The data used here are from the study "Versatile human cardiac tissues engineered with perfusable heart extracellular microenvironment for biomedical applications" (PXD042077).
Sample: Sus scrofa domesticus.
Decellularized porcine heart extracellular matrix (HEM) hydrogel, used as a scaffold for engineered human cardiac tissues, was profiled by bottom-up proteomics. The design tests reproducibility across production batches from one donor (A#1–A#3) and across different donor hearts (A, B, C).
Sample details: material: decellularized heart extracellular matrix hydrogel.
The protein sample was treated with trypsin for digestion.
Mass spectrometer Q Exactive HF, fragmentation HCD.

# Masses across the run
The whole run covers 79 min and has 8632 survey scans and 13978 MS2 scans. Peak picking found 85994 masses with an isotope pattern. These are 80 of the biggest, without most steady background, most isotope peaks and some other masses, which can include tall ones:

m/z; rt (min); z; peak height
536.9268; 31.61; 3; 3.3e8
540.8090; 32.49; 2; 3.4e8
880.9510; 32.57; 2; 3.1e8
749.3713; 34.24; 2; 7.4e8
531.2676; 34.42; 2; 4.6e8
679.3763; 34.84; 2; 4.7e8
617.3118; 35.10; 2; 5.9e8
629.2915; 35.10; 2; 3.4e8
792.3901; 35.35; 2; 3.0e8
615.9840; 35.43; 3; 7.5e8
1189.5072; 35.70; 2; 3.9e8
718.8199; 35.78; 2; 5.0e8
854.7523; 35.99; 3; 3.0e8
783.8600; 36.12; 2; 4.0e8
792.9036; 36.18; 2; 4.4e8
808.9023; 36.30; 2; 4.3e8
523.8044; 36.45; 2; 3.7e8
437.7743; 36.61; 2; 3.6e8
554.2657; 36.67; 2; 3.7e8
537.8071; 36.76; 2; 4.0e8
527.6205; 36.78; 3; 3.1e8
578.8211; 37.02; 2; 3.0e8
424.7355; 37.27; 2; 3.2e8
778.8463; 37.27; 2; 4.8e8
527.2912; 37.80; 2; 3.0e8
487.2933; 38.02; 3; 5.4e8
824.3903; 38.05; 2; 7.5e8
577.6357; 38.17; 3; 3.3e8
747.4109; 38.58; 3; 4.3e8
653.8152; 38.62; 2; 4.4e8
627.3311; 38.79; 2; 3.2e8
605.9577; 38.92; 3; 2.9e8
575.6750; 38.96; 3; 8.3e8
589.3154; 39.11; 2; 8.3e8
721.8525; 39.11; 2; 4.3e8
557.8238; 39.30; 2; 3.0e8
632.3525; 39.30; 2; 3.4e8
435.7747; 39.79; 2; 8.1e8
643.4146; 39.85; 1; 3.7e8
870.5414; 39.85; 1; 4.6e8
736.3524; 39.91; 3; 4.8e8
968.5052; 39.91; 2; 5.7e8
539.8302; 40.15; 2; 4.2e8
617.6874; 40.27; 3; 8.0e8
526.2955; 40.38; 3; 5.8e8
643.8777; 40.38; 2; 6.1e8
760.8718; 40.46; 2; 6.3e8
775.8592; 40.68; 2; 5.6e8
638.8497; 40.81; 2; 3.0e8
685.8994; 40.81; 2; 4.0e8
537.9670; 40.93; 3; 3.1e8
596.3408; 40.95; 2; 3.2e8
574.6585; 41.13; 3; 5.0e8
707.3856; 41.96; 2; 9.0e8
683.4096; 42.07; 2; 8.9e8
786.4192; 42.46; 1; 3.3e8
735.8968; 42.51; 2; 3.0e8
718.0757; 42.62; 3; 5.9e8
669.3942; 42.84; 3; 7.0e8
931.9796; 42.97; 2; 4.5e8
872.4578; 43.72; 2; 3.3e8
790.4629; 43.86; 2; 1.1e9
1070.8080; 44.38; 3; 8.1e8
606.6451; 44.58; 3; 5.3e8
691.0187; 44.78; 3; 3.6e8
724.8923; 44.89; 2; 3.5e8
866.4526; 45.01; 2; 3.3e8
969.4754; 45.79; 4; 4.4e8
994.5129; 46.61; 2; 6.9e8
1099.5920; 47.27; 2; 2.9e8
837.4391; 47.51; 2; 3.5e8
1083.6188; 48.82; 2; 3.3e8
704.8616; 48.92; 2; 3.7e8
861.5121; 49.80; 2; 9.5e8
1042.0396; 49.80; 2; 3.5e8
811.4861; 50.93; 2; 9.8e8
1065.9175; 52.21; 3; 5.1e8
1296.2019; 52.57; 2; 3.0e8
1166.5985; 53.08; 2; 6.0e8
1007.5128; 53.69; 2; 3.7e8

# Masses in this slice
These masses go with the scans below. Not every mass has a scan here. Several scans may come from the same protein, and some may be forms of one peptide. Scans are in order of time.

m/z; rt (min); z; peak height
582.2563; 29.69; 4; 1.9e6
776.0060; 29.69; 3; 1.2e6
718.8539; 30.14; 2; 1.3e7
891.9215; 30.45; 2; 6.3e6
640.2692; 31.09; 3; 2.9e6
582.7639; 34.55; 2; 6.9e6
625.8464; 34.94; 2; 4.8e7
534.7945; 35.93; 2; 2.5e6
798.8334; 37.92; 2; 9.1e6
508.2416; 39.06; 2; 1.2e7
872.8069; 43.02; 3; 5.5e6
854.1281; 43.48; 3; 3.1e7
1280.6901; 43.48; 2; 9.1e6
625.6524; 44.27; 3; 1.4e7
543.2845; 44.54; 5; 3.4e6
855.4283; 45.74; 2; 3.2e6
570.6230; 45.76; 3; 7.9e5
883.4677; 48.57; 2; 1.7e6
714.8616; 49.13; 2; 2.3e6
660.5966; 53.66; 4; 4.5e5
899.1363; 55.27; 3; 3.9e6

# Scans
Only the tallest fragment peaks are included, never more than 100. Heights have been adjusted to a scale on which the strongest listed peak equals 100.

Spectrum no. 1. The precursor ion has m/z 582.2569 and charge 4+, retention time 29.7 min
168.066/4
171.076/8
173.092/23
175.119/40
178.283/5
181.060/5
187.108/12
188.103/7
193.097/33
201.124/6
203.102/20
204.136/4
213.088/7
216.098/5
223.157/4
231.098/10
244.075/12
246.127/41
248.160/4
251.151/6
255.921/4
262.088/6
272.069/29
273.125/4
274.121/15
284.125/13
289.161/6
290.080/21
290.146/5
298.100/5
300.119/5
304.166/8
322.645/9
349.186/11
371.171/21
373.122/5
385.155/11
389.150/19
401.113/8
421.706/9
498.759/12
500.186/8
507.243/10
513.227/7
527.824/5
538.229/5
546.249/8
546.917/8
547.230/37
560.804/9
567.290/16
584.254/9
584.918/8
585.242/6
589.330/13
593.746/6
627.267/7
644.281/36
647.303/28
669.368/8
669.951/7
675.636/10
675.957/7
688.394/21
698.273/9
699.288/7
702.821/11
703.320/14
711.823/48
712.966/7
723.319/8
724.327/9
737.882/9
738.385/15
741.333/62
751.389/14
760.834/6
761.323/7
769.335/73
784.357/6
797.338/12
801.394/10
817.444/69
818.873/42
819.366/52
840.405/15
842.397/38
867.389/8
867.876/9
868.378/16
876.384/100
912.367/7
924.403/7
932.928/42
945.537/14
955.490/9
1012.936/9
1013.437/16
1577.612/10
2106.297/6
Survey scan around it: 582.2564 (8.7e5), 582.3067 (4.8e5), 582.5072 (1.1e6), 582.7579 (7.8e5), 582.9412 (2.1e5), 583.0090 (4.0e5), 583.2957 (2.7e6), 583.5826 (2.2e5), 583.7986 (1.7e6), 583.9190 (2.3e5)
Annotation: 876.384 = y14(2+) | 769.335 = y12(2+) | 741.333 = y6 | 711.823 = y11(2+) | 932.928 = y15(2+) | 818.873 = y13(2+) | 175.119 = y1 | 547.230 = y4 | 644.281 = y5 | 272.069 = internal-EC[Carbamidomethyl]-H2O | 647.303 = y10(2+) | 173.092 = b2 | 290.080 = internal-EC[Carbamidomethyl] | 371.171 = y6(2+) | 203.102 = internal-TE-CO | 389.150 = internal-C[Carbamidomethyl]LD | 567.290 = y9(2+) | 1013.437 = y16(2+) M+1 | 868.378 = y14-NH3(2+) M+1 | 274.121 = y4(2+) | 840.405 = y7 | 703.320 = y11-H2O(2+) M+1 | 284.125 = b3-H2O | 498.759 = y8(2+) | 702.821 = y11-H2O(2+) | 231.098 = internal-TE | 675.636 = y16(3+) | 867.876 = y14-NH3(2+) | 1012.936 = y16(2+) | 322.645 = y5(2+) | 546.249 = y13(3+) | 867.389 = y14-H2O(2+) | 723.319 = y6-H2O | 924.403 = y15-NH3(2+) | 213.088 = internal-TE-H2O | 513.227 = y12(3+) | 262.088 = internal-EC[Carbamidomethyl]-CO | 298.100 = internal-C[Carbamidomethyl]H | 290.146 = y2
Putative peptide: ATEC[Carbamidomethyl]LDVDEC[Carbamidomethyl]HRVPPPC[Carbamidomethyl]DR
Confidence: confident, 99%

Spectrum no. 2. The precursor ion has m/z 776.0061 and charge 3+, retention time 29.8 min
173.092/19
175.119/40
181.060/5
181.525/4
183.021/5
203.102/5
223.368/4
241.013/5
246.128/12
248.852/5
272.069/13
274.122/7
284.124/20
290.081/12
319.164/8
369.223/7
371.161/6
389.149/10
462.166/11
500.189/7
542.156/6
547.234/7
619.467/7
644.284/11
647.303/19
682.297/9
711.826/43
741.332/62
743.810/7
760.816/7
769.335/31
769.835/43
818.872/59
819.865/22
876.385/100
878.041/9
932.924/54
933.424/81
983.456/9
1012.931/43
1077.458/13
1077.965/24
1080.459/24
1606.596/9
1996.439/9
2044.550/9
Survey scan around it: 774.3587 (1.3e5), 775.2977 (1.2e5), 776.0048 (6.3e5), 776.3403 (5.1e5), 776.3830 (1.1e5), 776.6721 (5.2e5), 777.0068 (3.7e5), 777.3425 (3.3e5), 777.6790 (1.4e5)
The same neutral mass as scan 1, at another charge and at about the same time. The peaks in common include that scan's y6, y10(2+), y11(2+), y12(2+), y13(2+), y14(2+), y15(2+) and y16(2+).
Annotation: 876.385 = y14(2+) | 933.424 = y15(2+) M+1 | 741.332 = y6 | 818.872 = y13(2+) | 932.924 = y15(2+) | 1012.931 = y16(2+) | 769.835 = y12(2+) M+1 | 711.826 = y11(2+) | 175.119 = y1 | 769.335 = y12(2+) | 1077.965 = y17(2+) M+1 | 284.124 = b3-H2O | 647.303 = y10(2+) | 173.092 = b2 | 272.069 = internal-EC[Carbamidomethyl]-H2O | 1077.458 = y17(2+) | 290.081 = internal-EC[Carbamidomethyl] | 462.166 = b4 | 644.284 = y5 | 389.149 = internal-C[Carbamidomethyl]LD | 547.234 = y4 | 743.810 = b12(2+) | 760.816 = y12-NH3(2+) | 274.122 = y4(2+)
Putative peptide: ATEC[Carbamidomethyl]LDVDEC[Carbamidomethyl]HRVPPPC[Carbamidomethyl]DR
Confidence: confident, 99%

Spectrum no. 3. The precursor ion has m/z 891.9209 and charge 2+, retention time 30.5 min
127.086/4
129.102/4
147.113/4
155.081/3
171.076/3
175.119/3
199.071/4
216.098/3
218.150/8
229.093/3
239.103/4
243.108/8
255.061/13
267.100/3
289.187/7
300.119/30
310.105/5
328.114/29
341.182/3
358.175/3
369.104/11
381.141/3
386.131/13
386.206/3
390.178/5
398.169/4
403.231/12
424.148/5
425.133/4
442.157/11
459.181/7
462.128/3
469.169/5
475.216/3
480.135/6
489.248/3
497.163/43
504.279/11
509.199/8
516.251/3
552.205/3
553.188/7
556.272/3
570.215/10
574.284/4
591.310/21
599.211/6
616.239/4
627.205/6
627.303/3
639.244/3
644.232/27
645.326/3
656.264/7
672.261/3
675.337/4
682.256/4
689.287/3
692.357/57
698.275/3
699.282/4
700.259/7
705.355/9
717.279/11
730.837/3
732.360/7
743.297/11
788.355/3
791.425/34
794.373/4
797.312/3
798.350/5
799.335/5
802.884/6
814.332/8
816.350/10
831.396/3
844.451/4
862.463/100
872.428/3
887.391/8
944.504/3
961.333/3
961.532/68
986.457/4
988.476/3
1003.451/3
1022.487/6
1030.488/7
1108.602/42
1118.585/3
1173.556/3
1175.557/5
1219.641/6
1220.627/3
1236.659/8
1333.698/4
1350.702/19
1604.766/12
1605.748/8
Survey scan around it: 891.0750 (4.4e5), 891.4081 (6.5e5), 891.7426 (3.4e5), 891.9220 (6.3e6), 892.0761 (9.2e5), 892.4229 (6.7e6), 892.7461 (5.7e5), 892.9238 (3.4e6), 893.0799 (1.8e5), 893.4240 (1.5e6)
Annotation: none made
Putative peptide: unidentified

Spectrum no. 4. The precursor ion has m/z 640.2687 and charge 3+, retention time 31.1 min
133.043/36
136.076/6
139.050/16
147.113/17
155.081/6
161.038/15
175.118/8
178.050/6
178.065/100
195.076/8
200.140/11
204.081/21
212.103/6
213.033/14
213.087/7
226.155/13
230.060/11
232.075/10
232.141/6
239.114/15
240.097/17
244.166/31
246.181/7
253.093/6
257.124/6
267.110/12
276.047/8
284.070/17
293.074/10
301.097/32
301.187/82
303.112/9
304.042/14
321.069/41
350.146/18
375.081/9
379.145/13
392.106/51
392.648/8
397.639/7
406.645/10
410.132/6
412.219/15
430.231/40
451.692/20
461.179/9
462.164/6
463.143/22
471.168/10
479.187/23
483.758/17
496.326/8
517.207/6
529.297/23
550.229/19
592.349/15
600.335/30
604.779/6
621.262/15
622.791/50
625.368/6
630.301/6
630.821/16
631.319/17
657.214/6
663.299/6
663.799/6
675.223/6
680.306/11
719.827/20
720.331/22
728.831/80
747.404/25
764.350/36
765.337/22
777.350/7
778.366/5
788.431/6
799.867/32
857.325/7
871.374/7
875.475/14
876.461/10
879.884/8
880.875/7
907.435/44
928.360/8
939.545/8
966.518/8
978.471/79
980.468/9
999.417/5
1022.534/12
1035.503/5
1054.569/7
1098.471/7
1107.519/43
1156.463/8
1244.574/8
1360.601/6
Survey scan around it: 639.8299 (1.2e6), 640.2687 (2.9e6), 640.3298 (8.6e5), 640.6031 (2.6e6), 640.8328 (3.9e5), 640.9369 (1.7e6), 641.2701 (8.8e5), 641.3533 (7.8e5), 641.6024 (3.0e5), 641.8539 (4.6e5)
Annotation: 301.187 = y3 | 728.831 = y13(2+) | 978.471 = y9 | 392.106 = b3 | 622.791 = y11(2+) | 907.435 = y8 | 1107.519 = y10 | 321.069 = b2 | 430.231 = y4 | 764.350 = y14(2+) | 133.043 = a1 | 799.867 = y15(2+) | 244.166 = y2 | 600.335 = y6 | 747.404 = y7 | 529.297 = y5 | 479.187 = internal-PDHE | 720.331 = y13-H2O(2+) M+1 | 463.143 = b4 | 204.081 = internal-C[Carbamidomethyl]A-CO | 719.827 = y13-H2O(2+) | 550.229 = internal-PDHEA | 350.146 = internal-PDH | 147.113 = y1 | 239.114 = internal-HE-CO | 412.219 = y4-H2O | 379.145 = internal-AC[Carbamidomethyl]F | 226.155 = y2-H2O | 267.110 = internal-HE | 680.306 = y12(2+) | 293.074 = a2 | 232.075 = internal-C[Carbamidomethyl]A | 406.645 = b7(2+) | 471.168 = b8(2+) | 303.112 = internal-C[Carbamidomethyl]AA | 1244.574 = y11 | 879.884 = y16(2+) | 397.639 = b7-H2O(2+) | 871.374 = y16-NH3(2+) | 213.087 = internal-PD | 657.214 = b6-H2O | 155.081 = internal-GP | 675.223 = b6 | 253.093 = internal-DH | 462.164 = b8-H2O(2+)
Putative peptide: C[Carbamidomethyl]C[Carbamidomethyl]AAPDHEAC[Carbamidomethyl]FAVEGPK
Confidence: confident, 99%
Probable co-eluting peptide: QQFSYEHIVK (2+, m/z 639.83): 246.181 = y2 | 257.124 = b2 | 496.326 = y4 | 625.368 = y5 | 788.431 = y6 | 1022.534 = y8

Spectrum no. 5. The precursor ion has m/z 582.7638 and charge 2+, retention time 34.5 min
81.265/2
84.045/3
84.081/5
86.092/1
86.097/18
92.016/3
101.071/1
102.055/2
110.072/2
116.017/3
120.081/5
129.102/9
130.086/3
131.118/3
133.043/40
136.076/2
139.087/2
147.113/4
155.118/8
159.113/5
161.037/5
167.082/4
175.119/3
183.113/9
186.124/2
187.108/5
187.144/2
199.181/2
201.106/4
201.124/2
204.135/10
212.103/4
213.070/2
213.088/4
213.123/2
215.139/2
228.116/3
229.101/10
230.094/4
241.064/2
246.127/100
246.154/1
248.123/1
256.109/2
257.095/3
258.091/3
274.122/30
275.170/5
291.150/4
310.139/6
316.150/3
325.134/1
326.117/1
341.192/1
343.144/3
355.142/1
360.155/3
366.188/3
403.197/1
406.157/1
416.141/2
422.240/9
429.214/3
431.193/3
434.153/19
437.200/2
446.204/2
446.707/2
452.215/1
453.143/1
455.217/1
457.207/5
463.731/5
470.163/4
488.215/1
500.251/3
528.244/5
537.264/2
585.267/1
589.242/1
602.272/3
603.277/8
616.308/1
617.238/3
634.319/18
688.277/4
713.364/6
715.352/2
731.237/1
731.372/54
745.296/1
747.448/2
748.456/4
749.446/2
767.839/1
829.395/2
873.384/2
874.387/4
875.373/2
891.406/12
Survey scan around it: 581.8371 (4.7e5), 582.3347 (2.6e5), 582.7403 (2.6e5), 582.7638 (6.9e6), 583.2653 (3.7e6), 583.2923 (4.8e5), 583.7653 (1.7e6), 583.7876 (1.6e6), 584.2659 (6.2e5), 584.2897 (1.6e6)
Annotation: 246.127 = a2 | 731.372 = y7 | 133.043 = a1 | 274.122 = b2 | 434.153 = b3 | 634.319 = y6 | 86.097 = immonium L/I | 891.406 = y8 | 204.135 = y2 | 129.102 = y1-H2O | 422.240 = y4 | 310.139 = internal-PPD | 713.364 = y7-H2O | 275.170 = y3 | 84.081 = immonium K-NH3 | 187.108 = y2-NH3 | 120.081 = immonium F | 528.244 = internal-PPDFA | 457.207 = internal-PPDF | 230.094 = internal-C[Carbamidomethyl]P-CO | 147.113 = y1 | 213.088 = internal-PD | 874.387 = y8-NH3 | 366.188 = y7(2+) | 360.155 = internal-PDF | 130.086 = y1-NH3 | 258.091 = internal-C[Carbamidomethyl]P | 431.193 = internal-PDFA | 537.264 = y5 | 437.200 = y8-H2O(2+) | 873.384 = y8-H2O | 416.141 = b3-H2O | 256.109 = b2-H2O | 186.124 = y2-H2O | 446.204 = y8(2+) | 406.157 = a3 | 585.267 = internal-PPDFAG | 616.308 = y6-H2O | 355.142 = internal-C[Carbamidomethyl]PP | 488.215 = internal-PDFAG
Putative peptide: C[Carbamidomethyl]LC[Carbamidomethyl]PPDFAGK
Confidence: confident, 99%

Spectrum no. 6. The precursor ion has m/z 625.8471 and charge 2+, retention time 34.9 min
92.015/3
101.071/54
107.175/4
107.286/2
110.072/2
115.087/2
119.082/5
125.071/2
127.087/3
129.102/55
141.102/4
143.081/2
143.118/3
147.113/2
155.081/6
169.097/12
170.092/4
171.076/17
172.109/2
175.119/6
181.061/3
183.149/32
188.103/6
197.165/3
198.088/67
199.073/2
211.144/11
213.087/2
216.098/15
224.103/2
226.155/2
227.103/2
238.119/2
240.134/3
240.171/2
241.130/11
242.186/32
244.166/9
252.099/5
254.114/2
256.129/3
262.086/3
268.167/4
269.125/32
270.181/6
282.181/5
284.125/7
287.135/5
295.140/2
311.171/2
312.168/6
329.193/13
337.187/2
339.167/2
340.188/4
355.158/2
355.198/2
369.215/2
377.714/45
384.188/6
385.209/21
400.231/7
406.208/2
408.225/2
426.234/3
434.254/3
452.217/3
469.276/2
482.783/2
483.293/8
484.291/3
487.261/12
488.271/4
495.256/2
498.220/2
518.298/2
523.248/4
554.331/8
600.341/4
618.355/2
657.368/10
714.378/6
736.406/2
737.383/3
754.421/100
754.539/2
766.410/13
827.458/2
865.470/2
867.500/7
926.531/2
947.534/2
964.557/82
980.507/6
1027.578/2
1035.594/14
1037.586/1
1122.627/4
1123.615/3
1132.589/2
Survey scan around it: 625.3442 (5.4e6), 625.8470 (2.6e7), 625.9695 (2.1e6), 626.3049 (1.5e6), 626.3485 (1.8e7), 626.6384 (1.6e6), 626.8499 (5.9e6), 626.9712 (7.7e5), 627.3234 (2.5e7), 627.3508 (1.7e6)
Annotation: 754.421 = y8 | 964.557 = y10 | 198.088 = b2-H2O | 101.071 = a1 | 377.714 = y8(2+) | 269.125 = b3-H2O | 183.149 = internal-PL-CO | 216.098 = b2 | 1035.594 = y11 | 329.193 = y3 | 169.097 = internal-AP | 487.261 = y5 | 211.144 = internal-PL | 657.368 = y7 | 400.231 = y4 | 867.500 = y9 | 175.119 = y1 | 384.188 = b4 | 312.168 = y3-NH3 | 188.103 = a2 | 155.081 = internal-PG | 287.135 = b3 | 282.181 = internal-APL | 1122.627 = y12 | 268.167 = internal-LPG | 600.341 = y6 | 141.102 = internal-AP-CO | 256.129 = internal-SAP | 127.087 = internal-PG-CO | 434.254 = y9(2+) | 426.234 = internal-PGLSA | 355.198 = internal-PGLS | 518.298 = y11(2+) | 482.783 = y10(2+) | 238.119 = internal-SAP-H2O | 736.406 = y8-H2O | 369.215 = internal-SAPL | 947.534 = y10-NH3
Putative peptide: [Carbamidomethyl]-ASAPLPGLSAPGR
Confidence: fairly confident, 85%

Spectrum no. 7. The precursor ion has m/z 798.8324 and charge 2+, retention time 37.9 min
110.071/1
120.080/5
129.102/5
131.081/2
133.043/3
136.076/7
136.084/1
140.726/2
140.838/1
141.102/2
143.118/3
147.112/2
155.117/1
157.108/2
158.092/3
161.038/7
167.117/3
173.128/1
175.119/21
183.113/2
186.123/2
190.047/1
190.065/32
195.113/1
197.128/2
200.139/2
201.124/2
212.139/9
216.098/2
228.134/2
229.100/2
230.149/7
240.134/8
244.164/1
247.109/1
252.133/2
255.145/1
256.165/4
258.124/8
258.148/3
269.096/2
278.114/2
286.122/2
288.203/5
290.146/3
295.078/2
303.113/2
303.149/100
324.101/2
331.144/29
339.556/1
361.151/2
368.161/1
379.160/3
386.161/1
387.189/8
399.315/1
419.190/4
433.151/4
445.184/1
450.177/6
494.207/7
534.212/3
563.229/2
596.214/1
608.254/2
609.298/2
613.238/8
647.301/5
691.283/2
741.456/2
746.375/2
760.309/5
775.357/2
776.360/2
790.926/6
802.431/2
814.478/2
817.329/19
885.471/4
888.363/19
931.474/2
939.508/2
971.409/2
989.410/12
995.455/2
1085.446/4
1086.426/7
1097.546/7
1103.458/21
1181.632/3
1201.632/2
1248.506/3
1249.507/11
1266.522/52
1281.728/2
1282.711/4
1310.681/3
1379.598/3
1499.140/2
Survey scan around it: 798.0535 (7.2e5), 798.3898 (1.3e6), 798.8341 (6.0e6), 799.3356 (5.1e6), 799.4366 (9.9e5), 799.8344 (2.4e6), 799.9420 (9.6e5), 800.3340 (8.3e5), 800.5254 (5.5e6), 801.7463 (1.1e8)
Annotation: none made
Putative peptide: unassigned
Seems to contain ions of: VGVVQYSHEGTFEAIQLDDER (3+, m/z 798.05): 175.119 = y1 | 256.165 = b3 | 419.190 = y3 | 534.212 = y4 | 647.301 = y5 | 775.357 = y6

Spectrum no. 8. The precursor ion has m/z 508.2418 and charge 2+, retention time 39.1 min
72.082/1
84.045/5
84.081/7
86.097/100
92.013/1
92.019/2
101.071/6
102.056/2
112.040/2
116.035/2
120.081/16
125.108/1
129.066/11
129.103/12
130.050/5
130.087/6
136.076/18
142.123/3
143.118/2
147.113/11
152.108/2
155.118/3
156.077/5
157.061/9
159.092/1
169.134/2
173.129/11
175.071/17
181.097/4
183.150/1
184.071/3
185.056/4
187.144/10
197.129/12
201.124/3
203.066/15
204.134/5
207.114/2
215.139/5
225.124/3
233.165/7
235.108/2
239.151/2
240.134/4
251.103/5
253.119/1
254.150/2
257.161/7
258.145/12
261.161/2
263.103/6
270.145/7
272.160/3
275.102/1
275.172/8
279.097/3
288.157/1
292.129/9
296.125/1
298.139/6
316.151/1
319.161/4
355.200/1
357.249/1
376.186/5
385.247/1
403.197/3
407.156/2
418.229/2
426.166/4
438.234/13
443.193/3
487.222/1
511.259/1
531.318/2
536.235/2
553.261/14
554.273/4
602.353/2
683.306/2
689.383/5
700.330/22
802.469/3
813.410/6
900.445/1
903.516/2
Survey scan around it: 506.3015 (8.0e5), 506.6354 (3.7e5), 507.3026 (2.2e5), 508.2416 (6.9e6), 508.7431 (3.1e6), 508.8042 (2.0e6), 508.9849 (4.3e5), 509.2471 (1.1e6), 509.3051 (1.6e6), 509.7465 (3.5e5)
Annotation: 86.097 = immonium L/I | 700.330 = y5 | 136.076 = immonium Y | 175.071 = a2 | 120.081 = immonium F | 203.066 = b2 | 553.261 = y4 | 129.103 = y1-H2O | 147.113 = y1 | 173.129 = internal-SL-CO | 84.081 = immonium K-NH3 | 233.165 = internal-LF-CO | 813.410 = y6 | 130.087 = y1-NH3 | 298.139 = b3-H2O | 84.045 = immonium E-H2O | 185.056 = b2-H2O | 201.124 = internal-SL | 261.161 = internal-LF | 683.306 = y5-NH3 | 407.156 = internal-ENY | 536.235 = y4-NH3 | 102.056 = immonium E | 288.157 = a3 | 316.151 = b3 | 900.445 = y7
Putative peptide: DSLFENYK
Confidence: leaning, 70%

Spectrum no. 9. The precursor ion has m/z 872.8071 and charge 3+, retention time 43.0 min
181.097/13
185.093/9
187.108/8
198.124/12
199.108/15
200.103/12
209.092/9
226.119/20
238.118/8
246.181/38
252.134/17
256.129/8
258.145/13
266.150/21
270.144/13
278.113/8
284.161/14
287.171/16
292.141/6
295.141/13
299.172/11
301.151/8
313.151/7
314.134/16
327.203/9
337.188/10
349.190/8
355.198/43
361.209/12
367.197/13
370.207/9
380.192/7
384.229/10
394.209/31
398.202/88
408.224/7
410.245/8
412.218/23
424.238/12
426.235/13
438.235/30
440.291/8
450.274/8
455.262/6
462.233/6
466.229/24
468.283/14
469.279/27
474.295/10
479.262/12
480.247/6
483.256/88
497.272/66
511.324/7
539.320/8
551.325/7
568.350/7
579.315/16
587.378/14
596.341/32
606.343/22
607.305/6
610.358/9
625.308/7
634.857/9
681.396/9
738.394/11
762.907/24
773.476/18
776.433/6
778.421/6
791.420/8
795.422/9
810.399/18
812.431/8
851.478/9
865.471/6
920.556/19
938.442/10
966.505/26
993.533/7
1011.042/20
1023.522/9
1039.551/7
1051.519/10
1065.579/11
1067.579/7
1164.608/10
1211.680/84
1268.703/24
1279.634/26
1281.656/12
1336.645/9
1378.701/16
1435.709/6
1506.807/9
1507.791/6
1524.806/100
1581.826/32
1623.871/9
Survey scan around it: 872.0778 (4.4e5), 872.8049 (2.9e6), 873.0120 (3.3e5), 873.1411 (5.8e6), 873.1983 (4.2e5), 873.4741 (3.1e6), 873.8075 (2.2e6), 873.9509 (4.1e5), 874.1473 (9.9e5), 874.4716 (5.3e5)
Annotation: 1524.806 = y14 | 398.202 = internal-PTAQ | 483.256 = b5 | 1211.680 = y11 | 497.272 = internal-PTAQV | 355.198 = internal-PSVA | 246.181 = y2 | 596.341 = b6 | 394.209 = b4-H2O | 762.907 = y14(2+) | 412.218 = b4 | 606.343 = y11(2+) | 266.150 = internal-PSV-H2O | 1011.042 = y19(2+) | 226.119 = b2 | 920.556 = y8 | 773.476 = y7 | 252.134 = internal-PTA-H2O | 314.134 = internal-PTD | 587.378 = y5 | 284.161 = internal-PSV | 468.283 = internal-PSVAL | 270.144 = internal-PTA | 295.141 = b3-H2O | 258.145 = internal-SVA | 426.235 = internal-QVPT | 198.124 = a2 | 361.209 = y3 | 299.172 = internal-AQV | 474.295 = y4 | 1623.871 = y15 | 1506.807 = y14-H2O | 301.151 = internal-TAQ | 812.431 = y15(2+) | 313.151 = b3 | 993.533 = b10 | 625.308 = internal-PGHFSV | 1067.579 = y20(2+) | 1507.791 = y14-NH3 | 455.262 = a5 | 292.141 = internal-PGH | 776.433 = b8-H2O | 865.471 = b9
Putative peptide: [Carbamidomethyl]-APSVALPTAQVPTDPGHFSVLLDVK
Confidence: tentative, 60%

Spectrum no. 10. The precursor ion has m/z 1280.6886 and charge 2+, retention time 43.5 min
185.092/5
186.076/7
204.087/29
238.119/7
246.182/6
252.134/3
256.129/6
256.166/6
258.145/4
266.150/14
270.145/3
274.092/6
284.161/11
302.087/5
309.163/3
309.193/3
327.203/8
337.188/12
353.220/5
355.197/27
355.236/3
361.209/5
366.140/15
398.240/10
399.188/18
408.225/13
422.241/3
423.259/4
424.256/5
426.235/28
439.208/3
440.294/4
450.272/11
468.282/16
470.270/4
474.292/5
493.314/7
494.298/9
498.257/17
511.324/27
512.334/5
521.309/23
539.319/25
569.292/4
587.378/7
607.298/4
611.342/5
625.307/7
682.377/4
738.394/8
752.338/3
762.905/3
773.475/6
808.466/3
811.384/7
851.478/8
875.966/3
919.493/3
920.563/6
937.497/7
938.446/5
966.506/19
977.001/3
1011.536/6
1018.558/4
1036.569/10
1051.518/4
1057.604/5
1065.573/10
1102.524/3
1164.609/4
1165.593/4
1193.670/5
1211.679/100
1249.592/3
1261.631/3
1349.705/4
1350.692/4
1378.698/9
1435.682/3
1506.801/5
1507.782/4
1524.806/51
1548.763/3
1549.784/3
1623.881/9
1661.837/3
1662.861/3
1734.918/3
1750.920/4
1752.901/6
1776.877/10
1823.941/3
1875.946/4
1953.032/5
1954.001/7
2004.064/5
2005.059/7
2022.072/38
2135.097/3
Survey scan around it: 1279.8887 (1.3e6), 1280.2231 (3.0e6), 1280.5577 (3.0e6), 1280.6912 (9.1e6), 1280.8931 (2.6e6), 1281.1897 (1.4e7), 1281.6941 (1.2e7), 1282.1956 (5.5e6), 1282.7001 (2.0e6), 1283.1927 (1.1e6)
Annotation: 1211.679 = y11 | 1524.806 = y14 | 2022.072 = y19 | 426.235 = b5 | 511.324 = a6 | 355.197 = b4 | 539.319 = b6 | 521.309 = b6-H2O | 399.188 = internal-PTAQ[Deamidated] | 498.257 = internal-PTAQ[Deamidated]V | 468.282 = internal-PSVAL | 266.150 = internal-PSV-H2O | 408.225 = b5-H2O | 337.188 = b4-H2O | 284.161 = internal-PSV | 1036.569 = b11 | 398.240 = a5 | 1623.881 = y15 | 327.203 = a4 | 937.497 = b10 | 238.119 = b3-H2O | 587.378 = y5 | 2005.059 = y19-H2O M+1 | 625.307 = internal-PGHFSV | 773.475 = y7 | 246.182 = y2 | 1752.901 = y16 | 256.129 = b3 | 1011.536 = y19(2+) | 1057.604 = y9 | 474.292 = y4 | 185.092 = internal-PS | 2004.064 = y19-H2O | 361.209 = y3 | 1506.801 = y14-H2O | 1193.670 = y11-H2O | 1507.782 = y14-NH3 | 1349.705 = b14 | 1018.558 = b11-H2O | 258.145 = internal-SVA | 1823.941 = y17 | 808.466 = b9 | 439.208 = internal-PGHF | 252.134 = internal-PTA-H2O | 919.493 = b10-H2O | 270.145 = internal-PTA | 762.905 = y14(2+) | 1734.918 = y16-H2O
Putative peptide: APSVALPTAQ[Deamidated]VPTDPGHFSVLLDVK
Confidence: confident, 99%

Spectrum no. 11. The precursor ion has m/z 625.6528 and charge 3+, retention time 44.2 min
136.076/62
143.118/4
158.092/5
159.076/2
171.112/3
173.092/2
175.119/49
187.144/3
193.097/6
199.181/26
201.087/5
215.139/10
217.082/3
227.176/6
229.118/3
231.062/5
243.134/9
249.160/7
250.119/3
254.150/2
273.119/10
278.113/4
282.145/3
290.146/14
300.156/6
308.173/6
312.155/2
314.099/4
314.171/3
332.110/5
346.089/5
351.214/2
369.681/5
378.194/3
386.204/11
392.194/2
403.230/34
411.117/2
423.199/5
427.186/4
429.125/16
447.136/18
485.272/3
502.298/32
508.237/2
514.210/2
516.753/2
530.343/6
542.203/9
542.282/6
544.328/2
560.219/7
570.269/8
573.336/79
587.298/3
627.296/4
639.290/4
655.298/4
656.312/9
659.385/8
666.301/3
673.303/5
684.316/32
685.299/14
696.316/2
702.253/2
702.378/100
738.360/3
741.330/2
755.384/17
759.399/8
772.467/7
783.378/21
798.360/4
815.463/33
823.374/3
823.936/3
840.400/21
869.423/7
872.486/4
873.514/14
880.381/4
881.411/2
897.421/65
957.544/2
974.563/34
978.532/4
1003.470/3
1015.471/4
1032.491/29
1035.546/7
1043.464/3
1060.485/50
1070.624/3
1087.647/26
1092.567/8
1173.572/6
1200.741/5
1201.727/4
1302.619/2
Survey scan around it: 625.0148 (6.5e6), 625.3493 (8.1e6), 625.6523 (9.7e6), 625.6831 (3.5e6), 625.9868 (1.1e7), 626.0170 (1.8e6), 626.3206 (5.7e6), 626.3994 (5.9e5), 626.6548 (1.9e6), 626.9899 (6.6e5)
Annotation: none made
Putative peptide: unassigned
Seems to contain ions of: ILDDDTIITTLENLKR (3+, m/z 625.02): 175.119 = y1 | 227.176 = b2 | 530.343 = y4 | 659.385 = y5 | 673.303 = b6 | 772.467 = y6 | 873.514 = y7 | 974.563 = y8 | 1087.647 = y9

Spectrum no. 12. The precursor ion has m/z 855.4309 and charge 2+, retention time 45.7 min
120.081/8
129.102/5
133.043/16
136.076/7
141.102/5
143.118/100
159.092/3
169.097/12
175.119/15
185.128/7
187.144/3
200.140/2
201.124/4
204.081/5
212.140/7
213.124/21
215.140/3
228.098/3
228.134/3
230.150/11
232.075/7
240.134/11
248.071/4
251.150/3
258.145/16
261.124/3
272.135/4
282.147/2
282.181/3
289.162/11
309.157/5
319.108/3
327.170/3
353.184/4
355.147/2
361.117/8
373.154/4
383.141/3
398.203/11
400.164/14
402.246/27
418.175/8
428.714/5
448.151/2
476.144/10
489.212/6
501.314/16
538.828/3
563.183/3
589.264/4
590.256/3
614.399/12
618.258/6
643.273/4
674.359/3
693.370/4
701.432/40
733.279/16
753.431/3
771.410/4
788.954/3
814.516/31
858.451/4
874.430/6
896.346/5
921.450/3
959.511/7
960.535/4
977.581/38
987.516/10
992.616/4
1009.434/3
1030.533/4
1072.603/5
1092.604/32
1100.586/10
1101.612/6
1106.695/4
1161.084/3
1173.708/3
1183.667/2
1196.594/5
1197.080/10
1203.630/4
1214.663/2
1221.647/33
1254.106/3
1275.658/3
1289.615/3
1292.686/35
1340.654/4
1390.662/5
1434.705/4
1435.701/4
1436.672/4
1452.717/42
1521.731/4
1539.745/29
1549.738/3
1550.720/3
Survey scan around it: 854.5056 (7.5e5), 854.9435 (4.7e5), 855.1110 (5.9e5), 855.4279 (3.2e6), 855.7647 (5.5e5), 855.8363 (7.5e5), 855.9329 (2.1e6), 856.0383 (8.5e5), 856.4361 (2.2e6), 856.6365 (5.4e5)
Annotation: 143.118 = a1 | 1452.717 = y12 | 701.432 = y6 | 977.581 = y8 | 1292.686 = y11 | 1221.647 = y10 | 1092.604 = y9 | 814.516 = y7 | 1539.745 = y13 | 402.246 = y3 | 258.145 = b2 | 733.279 = b6 | 133.043 = immonium C(cam) | 501.314 = y4 | 175.119 = y1 | 400.164 = b3-H2O | 614.399 = y5 | 230.150 = a2 | 289.162 = y2 | 240.134 = b2-H2O | 476.144 = internal-C[Carbamidomethyl]AED | 418.175 = b3 | 361.117 = internal-C[Carbamidomethyl]AE | 136.076 = immonium Y | 232.075 = internal-C[Carbamidomethyl]A | 489.212 = b4 | 618.258 = b5 | 204.081 = internal-C[Carbamidomethyl]A-CO | 896.346 = b7 | 1435.701 = y12-NH3 | 272.135 = y2-NH3 | 1521.731 = y13-H2O | 248.071 = internal-SC[Carbamidomethyl] | 1203.630 = y10-H2O | 201.124 = internal-LS | 1434.705 = y12-H2O | 228.134 = internal-LN | 319.108 = internal-SC[Carbamidomethyl]A | 590.256 = a5 | 1009.434 = b8 | 1275.658 = y11-NH3 | 448.151 = internal-SC[Carbamidomethyl]AE | 200.140 = internal-LN-CO
Putative peptide: [Carbamidomethyl]-LSC[Carbamidomethyl]AEDYLSLVLNR
Confidence: fairly confident, 85%

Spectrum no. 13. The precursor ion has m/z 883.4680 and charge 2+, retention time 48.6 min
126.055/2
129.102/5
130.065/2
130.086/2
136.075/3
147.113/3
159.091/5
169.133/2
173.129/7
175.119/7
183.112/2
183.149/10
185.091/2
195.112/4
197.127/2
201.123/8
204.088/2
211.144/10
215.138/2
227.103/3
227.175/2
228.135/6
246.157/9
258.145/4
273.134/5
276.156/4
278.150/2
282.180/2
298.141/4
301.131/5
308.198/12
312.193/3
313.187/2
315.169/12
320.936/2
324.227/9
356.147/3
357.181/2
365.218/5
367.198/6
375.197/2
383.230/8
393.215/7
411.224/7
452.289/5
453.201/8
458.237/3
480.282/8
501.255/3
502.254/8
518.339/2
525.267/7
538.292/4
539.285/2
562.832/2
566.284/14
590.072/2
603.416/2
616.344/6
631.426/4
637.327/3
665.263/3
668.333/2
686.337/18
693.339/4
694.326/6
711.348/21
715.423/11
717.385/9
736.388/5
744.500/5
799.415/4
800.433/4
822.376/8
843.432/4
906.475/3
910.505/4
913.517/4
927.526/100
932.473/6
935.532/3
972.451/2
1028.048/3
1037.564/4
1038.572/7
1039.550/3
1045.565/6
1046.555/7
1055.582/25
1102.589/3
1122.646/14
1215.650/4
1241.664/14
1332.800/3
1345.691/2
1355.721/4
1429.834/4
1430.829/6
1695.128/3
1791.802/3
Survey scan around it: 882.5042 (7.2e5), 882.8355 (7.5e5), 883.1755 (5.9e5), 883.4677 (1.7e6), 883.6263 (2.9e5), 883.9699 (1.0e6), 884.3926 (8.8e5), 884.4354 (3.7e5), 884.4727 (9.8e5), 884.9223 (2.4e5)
Annotation: 927.526 = y8 | 1055.582 = y9 | 711.348 = b6 | 1241.664 = y10 | 315.169 = internal-SLN | 211.144 = internal-PL | 183.149 = internal-PL-CO | 717.385 = y6 | 246.157 = y2 | 822.376 = b7-NH3 | 383.230 = a4 | 201.123 = internal-SL | 525.267 = b5 | 411.224 = b4 | 175.119 = y1 | 173.129 = internal-SL-CO | 1038.572 = y9-NH3 | 393.215 = b4-H2O | 228.135 = internal-LN | 694.326 = b6-NH3 | 616.344 = y5 | 301.131 = internal-NW | 159.091 = immonium W | 273.134 = internal-NW-CO | 298.141 = b3 | 1355.721 = y11 | 693.339 = b6-H2O | 910.505 = y8-NH3 | 1037.564 = y9-H2O | 312.193 = internal-PLT | 375.197 = y3 | 183.112 = a2 | 215.138 = internal-LT | 197.127 = internal-LT-H2O
Putative peptide: [Gln->pyro-Glu]-QVSLNWQPLTLQEAR
Confidence: confident, 99%
Probable co-eluting peptide: AVPPEEIPPTAIPPIPLLLPSPEEK (3+, m/z 882.17): 147.113 = y1 | 276.156 = y2 | 365.218 = b4 | 502.254 = y4 | 686.337 = y6 | 736.388 = b7 | 799.415 = y7 | 1122.646 = y10 | 1429.834 = y13

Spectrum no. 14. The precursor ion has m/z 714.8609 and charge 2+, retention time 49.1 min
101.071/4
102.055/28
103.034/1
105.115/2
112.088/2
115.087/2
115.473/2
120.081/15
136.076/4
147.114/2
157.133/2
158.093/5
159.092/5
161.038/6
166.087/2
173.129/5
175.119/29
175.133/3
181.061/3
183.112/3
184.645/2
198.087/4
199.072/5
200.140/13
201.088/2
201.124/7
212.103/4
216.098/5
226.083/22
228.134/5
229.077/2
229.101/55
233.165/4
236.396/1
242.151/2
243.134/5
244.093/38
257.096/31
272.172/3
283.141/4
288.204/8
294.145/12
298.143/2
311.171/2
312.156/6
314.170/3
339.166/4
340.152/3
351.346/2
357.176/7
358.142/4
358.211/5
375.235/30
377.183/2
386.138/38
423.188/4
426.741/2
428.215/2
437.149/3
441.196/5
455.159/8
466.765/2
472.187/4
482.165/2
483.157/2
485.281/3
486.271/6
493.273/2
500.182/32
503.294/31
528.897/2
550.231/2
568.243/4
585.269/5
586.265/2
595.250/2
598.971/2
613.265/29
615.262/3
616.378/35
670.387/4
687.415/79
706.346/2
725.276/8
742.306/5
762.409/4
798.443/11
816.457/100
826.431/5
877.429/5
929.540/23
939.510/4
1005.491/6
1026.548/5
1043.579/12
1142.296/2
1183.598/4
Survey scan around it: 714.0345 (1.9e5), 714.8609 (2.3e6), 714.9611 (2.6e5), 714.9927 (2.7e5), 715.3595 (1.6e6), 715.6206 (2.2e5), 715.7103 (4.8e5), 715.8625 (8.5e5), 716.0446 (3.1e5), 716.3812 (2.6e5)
Annotation: 816.457 = y7 | 687.415 = y6 | 229.101 = a2 | 244.093 = internal-EN | 386.138 = b3 | 616.378 = y5 | 500.182 = b4 | 503.294 = y4 | 257.096 = b2 | 375.235 = y3 | 613.265 = b5 | 175.119 = y1 | 102.055 = immonium E | 929.540 = y8 | 226.083 = internal-EN-H2O | 200.140 = internal-NL-CO | 1043.579 = y9 | 798.443 = y7-H2O | 725.276 = b6-NH3 | 288.204 = y2 | 357.176 = internal-IEN | 201.124 = internal-SL | 486.271 = y4-NH3 | 173.129 = internal-SL-CO | 243.134 = internal-IE | 742.306 = b6 | 158.093 = y1-NH3 | 216.098 = internal-QS | 228.134 = internal-NL | 358.211 = y3-NH3 | 585.269 = a5 | 339.166 = internal-IEN-H2O | 472.187 = a4 | 358.142 = a3 | 670.387 = y6-NH3 | 198.087 = internal-QS-H2O | 101.071 = immonium Q | 183.112 = internal-SL-H2O | 314.170 = internal-LEA | 485.281 = y4-H2O | 706.346 = prec-NH3(2+) | 428.215 = internal-NLEA | 483.157 = b4-NH3 | 242.151 = internal-LQ | 595.250 = b5-H2O | 201.088 = internal-EA | 112.088 = immonium R-NH3
Putative peptide: C[Pyro-carbamidomethyl]IENLEALQSLR
Confidence: leaning, 75%

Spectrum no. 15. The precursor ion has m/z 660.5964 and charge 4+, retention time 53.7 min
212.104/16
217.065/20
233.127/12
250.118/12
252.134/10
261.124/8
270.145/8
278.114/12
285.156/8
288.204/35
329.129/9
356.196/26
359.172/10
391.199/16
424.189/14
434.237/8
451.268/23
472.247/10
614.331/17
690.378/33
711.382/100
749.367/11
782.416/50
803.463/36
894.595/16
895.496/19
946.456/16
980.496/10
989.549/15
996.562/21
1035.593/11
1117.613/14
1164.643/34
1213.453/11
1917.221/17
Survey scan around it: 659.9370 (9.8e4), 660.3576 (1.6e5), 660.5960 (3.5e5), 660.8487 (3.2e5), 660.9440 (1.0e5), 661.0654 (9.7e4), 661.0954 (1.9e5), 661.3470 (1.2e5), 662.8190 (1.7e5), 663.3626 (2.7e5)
Annotation: 711.382 = y5 | 782.416 = y6 | 288.204 = y2 | 1164.643 = y10 | 356.196 = y5(2+) | 451.268 = y3 | 996.562 = y8 | 895.496 = y7 | 614.331 = y4 | 946.456 = b9 | 424.189 = internal-PYY | 233.127 = internal-PY-CO | 252.134 = internal-PAT-H2O | 329.129 = internal-C[Carbamidomethyl]PA | 270.145 = internal-PAT | 434.237 = y3-NH3 | 261.124 = internal-PY
Putative peptide: FGEGLLEAELAALC[Carbamidomethyl]PATLAPYYLR as its M+1 isotope
Confidence: fairly confident, 90%

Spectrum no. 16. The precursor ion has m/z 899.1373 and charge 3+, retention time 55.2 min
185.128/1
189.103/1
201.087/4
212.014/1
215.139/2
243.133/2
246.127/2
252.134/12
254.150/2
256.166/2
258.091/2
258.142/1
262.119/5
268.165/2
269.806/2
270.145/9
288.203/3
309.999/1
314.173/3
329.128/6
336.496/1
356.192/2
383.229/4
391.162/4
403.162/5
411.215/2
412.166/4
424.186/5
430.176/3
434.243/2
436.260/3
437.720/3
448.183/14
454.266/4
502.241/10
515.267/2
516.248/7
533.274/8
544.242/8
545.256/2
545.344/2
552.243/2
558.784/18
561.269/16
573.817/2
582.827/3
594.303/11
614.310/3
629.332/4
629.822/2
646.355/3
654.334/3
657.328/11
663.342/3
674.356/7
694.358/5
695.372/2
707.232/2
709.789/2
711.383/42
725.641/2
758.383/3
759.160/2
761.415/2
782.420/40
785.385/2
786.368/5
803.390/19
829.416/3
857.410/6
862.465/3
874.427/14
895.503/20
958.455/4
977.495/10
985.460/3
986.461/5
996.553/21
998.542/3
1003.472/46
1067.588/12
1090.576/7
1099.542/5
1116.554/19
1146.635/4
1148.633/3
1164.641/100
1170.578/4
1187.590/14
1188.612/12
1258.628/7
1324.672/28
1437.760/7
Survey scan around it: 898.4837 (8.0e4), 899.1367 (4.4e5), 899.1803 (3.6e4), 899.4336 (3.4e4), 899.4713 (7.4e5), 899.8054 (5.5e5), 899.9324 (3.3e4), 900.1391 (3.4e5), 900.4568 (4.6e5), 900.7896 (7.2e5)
Annotation: 1164.641 = y10 | 1003.472 = b9 | 711.383 = y5 | 782.420 = y6 | 1324.672 = y11 | 996.553 = y8 | 895.503 = y7 | 1116.554 = b10 | 803.390 = b7 | 561.269 = b5 | 1187.590 = b11 | 448.183 = b4 | 874.427 = b8 | 252.134 = internal-PAT-H2O | 1067.588 = y9 | 270.145 = internal-PAT | 533.274 = a5 | 1437.760 = y12 | 674.356 = b6 | 1258.628 = b12 | 329.128 = internal-C[Carbamidomethyl]PA | 694.358 = y5-NH3 | 262.119 = b2 | 424.186 = internal-PYY | 201.087 = internal-EA | 1146.635 = y10-H2O | 391.162 = b3 | 383.229 = internal-PATL | 454.266 = internal-PATLA | 985.460 = b9-H2O | 654.334 = y11-NH3(2+) | 288.203 = y2 | 582.827 = y10(2+) | 314.173 = internal-LEA | 430.176 = b4-H2O | 646.355 = a6 | 785.385 = b7-H2O | 243.133 = internal-LE | 573.817 = y10-H2O(2+) | 434.243 = y3-NH3 | 256.166 = internal-LAA | 215.139 = internal-TL | 258.091 = internal-C[Carbamidomethyl]P | 356.192 = y5(2+) | 185.128 = internal-LA
Putative peptide: [Carbamidomethyl]-FGEGLLEAELAALC[Carbamidomethyl]PATLAPYYLR
Confidence: tentative, 40%

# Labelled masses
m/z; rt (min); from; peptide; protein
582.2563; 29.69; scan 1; ATEC[Carbamidomethyl]LDVDEC[Carbamidomethyl]HRVPPPC[Carbamidomethyl]DR; Latent-transforming growth factor beta-binding protein 4 (A0A480IJJ4)
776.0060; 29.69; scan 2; ATEC[Carbamidomethyl]LDVDEC[Carbamidomethyl]HRVPPPC[Carbamidomethyl]DR; Latent-transforming growth factor beta-binding protein 4 (A0A480IJJ4)
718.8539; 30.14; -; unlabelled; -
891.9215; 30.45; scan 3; unlabelled; -
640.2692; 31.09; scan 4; C[Carbamidomethyl]C[Carbamidomethyl]AAPDHEAC[Carbamidomethyl]FAVEGPK; ALB
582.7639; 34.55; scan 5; C[Carbamidomethyl]LC[Carbamidomethyl]PPDFAGK; Latent-transforming growth factor beta-binding protein 4 (A0A480IJJ4)
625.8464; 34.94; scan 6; [Carbamidomethyl]-ASAPLPGLSAPGR; HSPB6
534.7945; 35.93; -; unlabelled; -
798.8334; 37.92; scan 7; unlabelled; -
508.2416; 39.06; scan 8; DSLFENYK (uncertain); -
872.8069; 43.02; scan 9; [Carbamidomethyl]-APSVALPTAQVPTDPGHFSVLLDVK (uncertain); HSPB6, if the peptide is right
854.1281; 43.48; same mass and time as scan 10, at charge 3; APSVALPTAQ[Deamidated]VPTDPGHFSVLLDVK; HSPB6
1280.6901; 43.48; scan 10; APSVALPTAQ[Deamidated]VPTDPGHFSVLLDVK; HSPB6
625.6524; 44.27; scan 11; unlabelled; -
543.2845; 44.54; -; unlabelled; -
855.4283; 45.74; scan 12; [Carbamidomethyl]-LSC[Carbamidomethyl]AEDYLSLVLNR; ALB
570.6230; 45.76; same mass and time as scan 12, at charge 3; [Carbamidomethyl]-LSC[Carbamidomethyl]AEDYLSLVLNR; ALB
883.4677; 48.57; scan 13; [Gln->pyro-Glu]-QVSLNWQPLTLQEAR; Latent-transforming growth factor beta-binding protein 4 (A0A480IJJ4)
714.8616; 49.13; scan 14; C[Pyro-carbamidomethyl]IENLEALQSLR (uncertain); Protein phosphatase 1 regulatory subunit 7 (A0A8D1WKB8), if the peptide is right
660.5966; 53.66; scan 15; FGEGLLEAELAALC[Carbamidomethyl]PATLAPYYLR as its M+1 isotope; HSPB6
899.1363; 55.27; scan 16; [Carbamidomethyl]-FGEGLLEAELAALC[Carbamidomethyl]PATLAPYYLR (only a guess); HSPB6, if the peptide is right

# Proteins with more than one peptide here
- Scans 1, 2, 5 and 13: 3 peptides of Latent-transforming growth factor beta-binding protein 4 (A0A480IJJ4). These scans cover residues 105-119, 169-178 and 632-650 of its 1631 residues.
- Scans 4 and 12: 2 peptides of Albumin (ALB, P08835). These scans cover residues 469-482 and 581-597 of its 607 residues.
- Scans 6, 10 and 15: 3 peptides of Heat shock protein beta-6 (HSPB6, A0A4X1TIY7). These scans cover residues 15-27 and 33-81 of its 163 residues. Scans 9 and 16 may belong here too.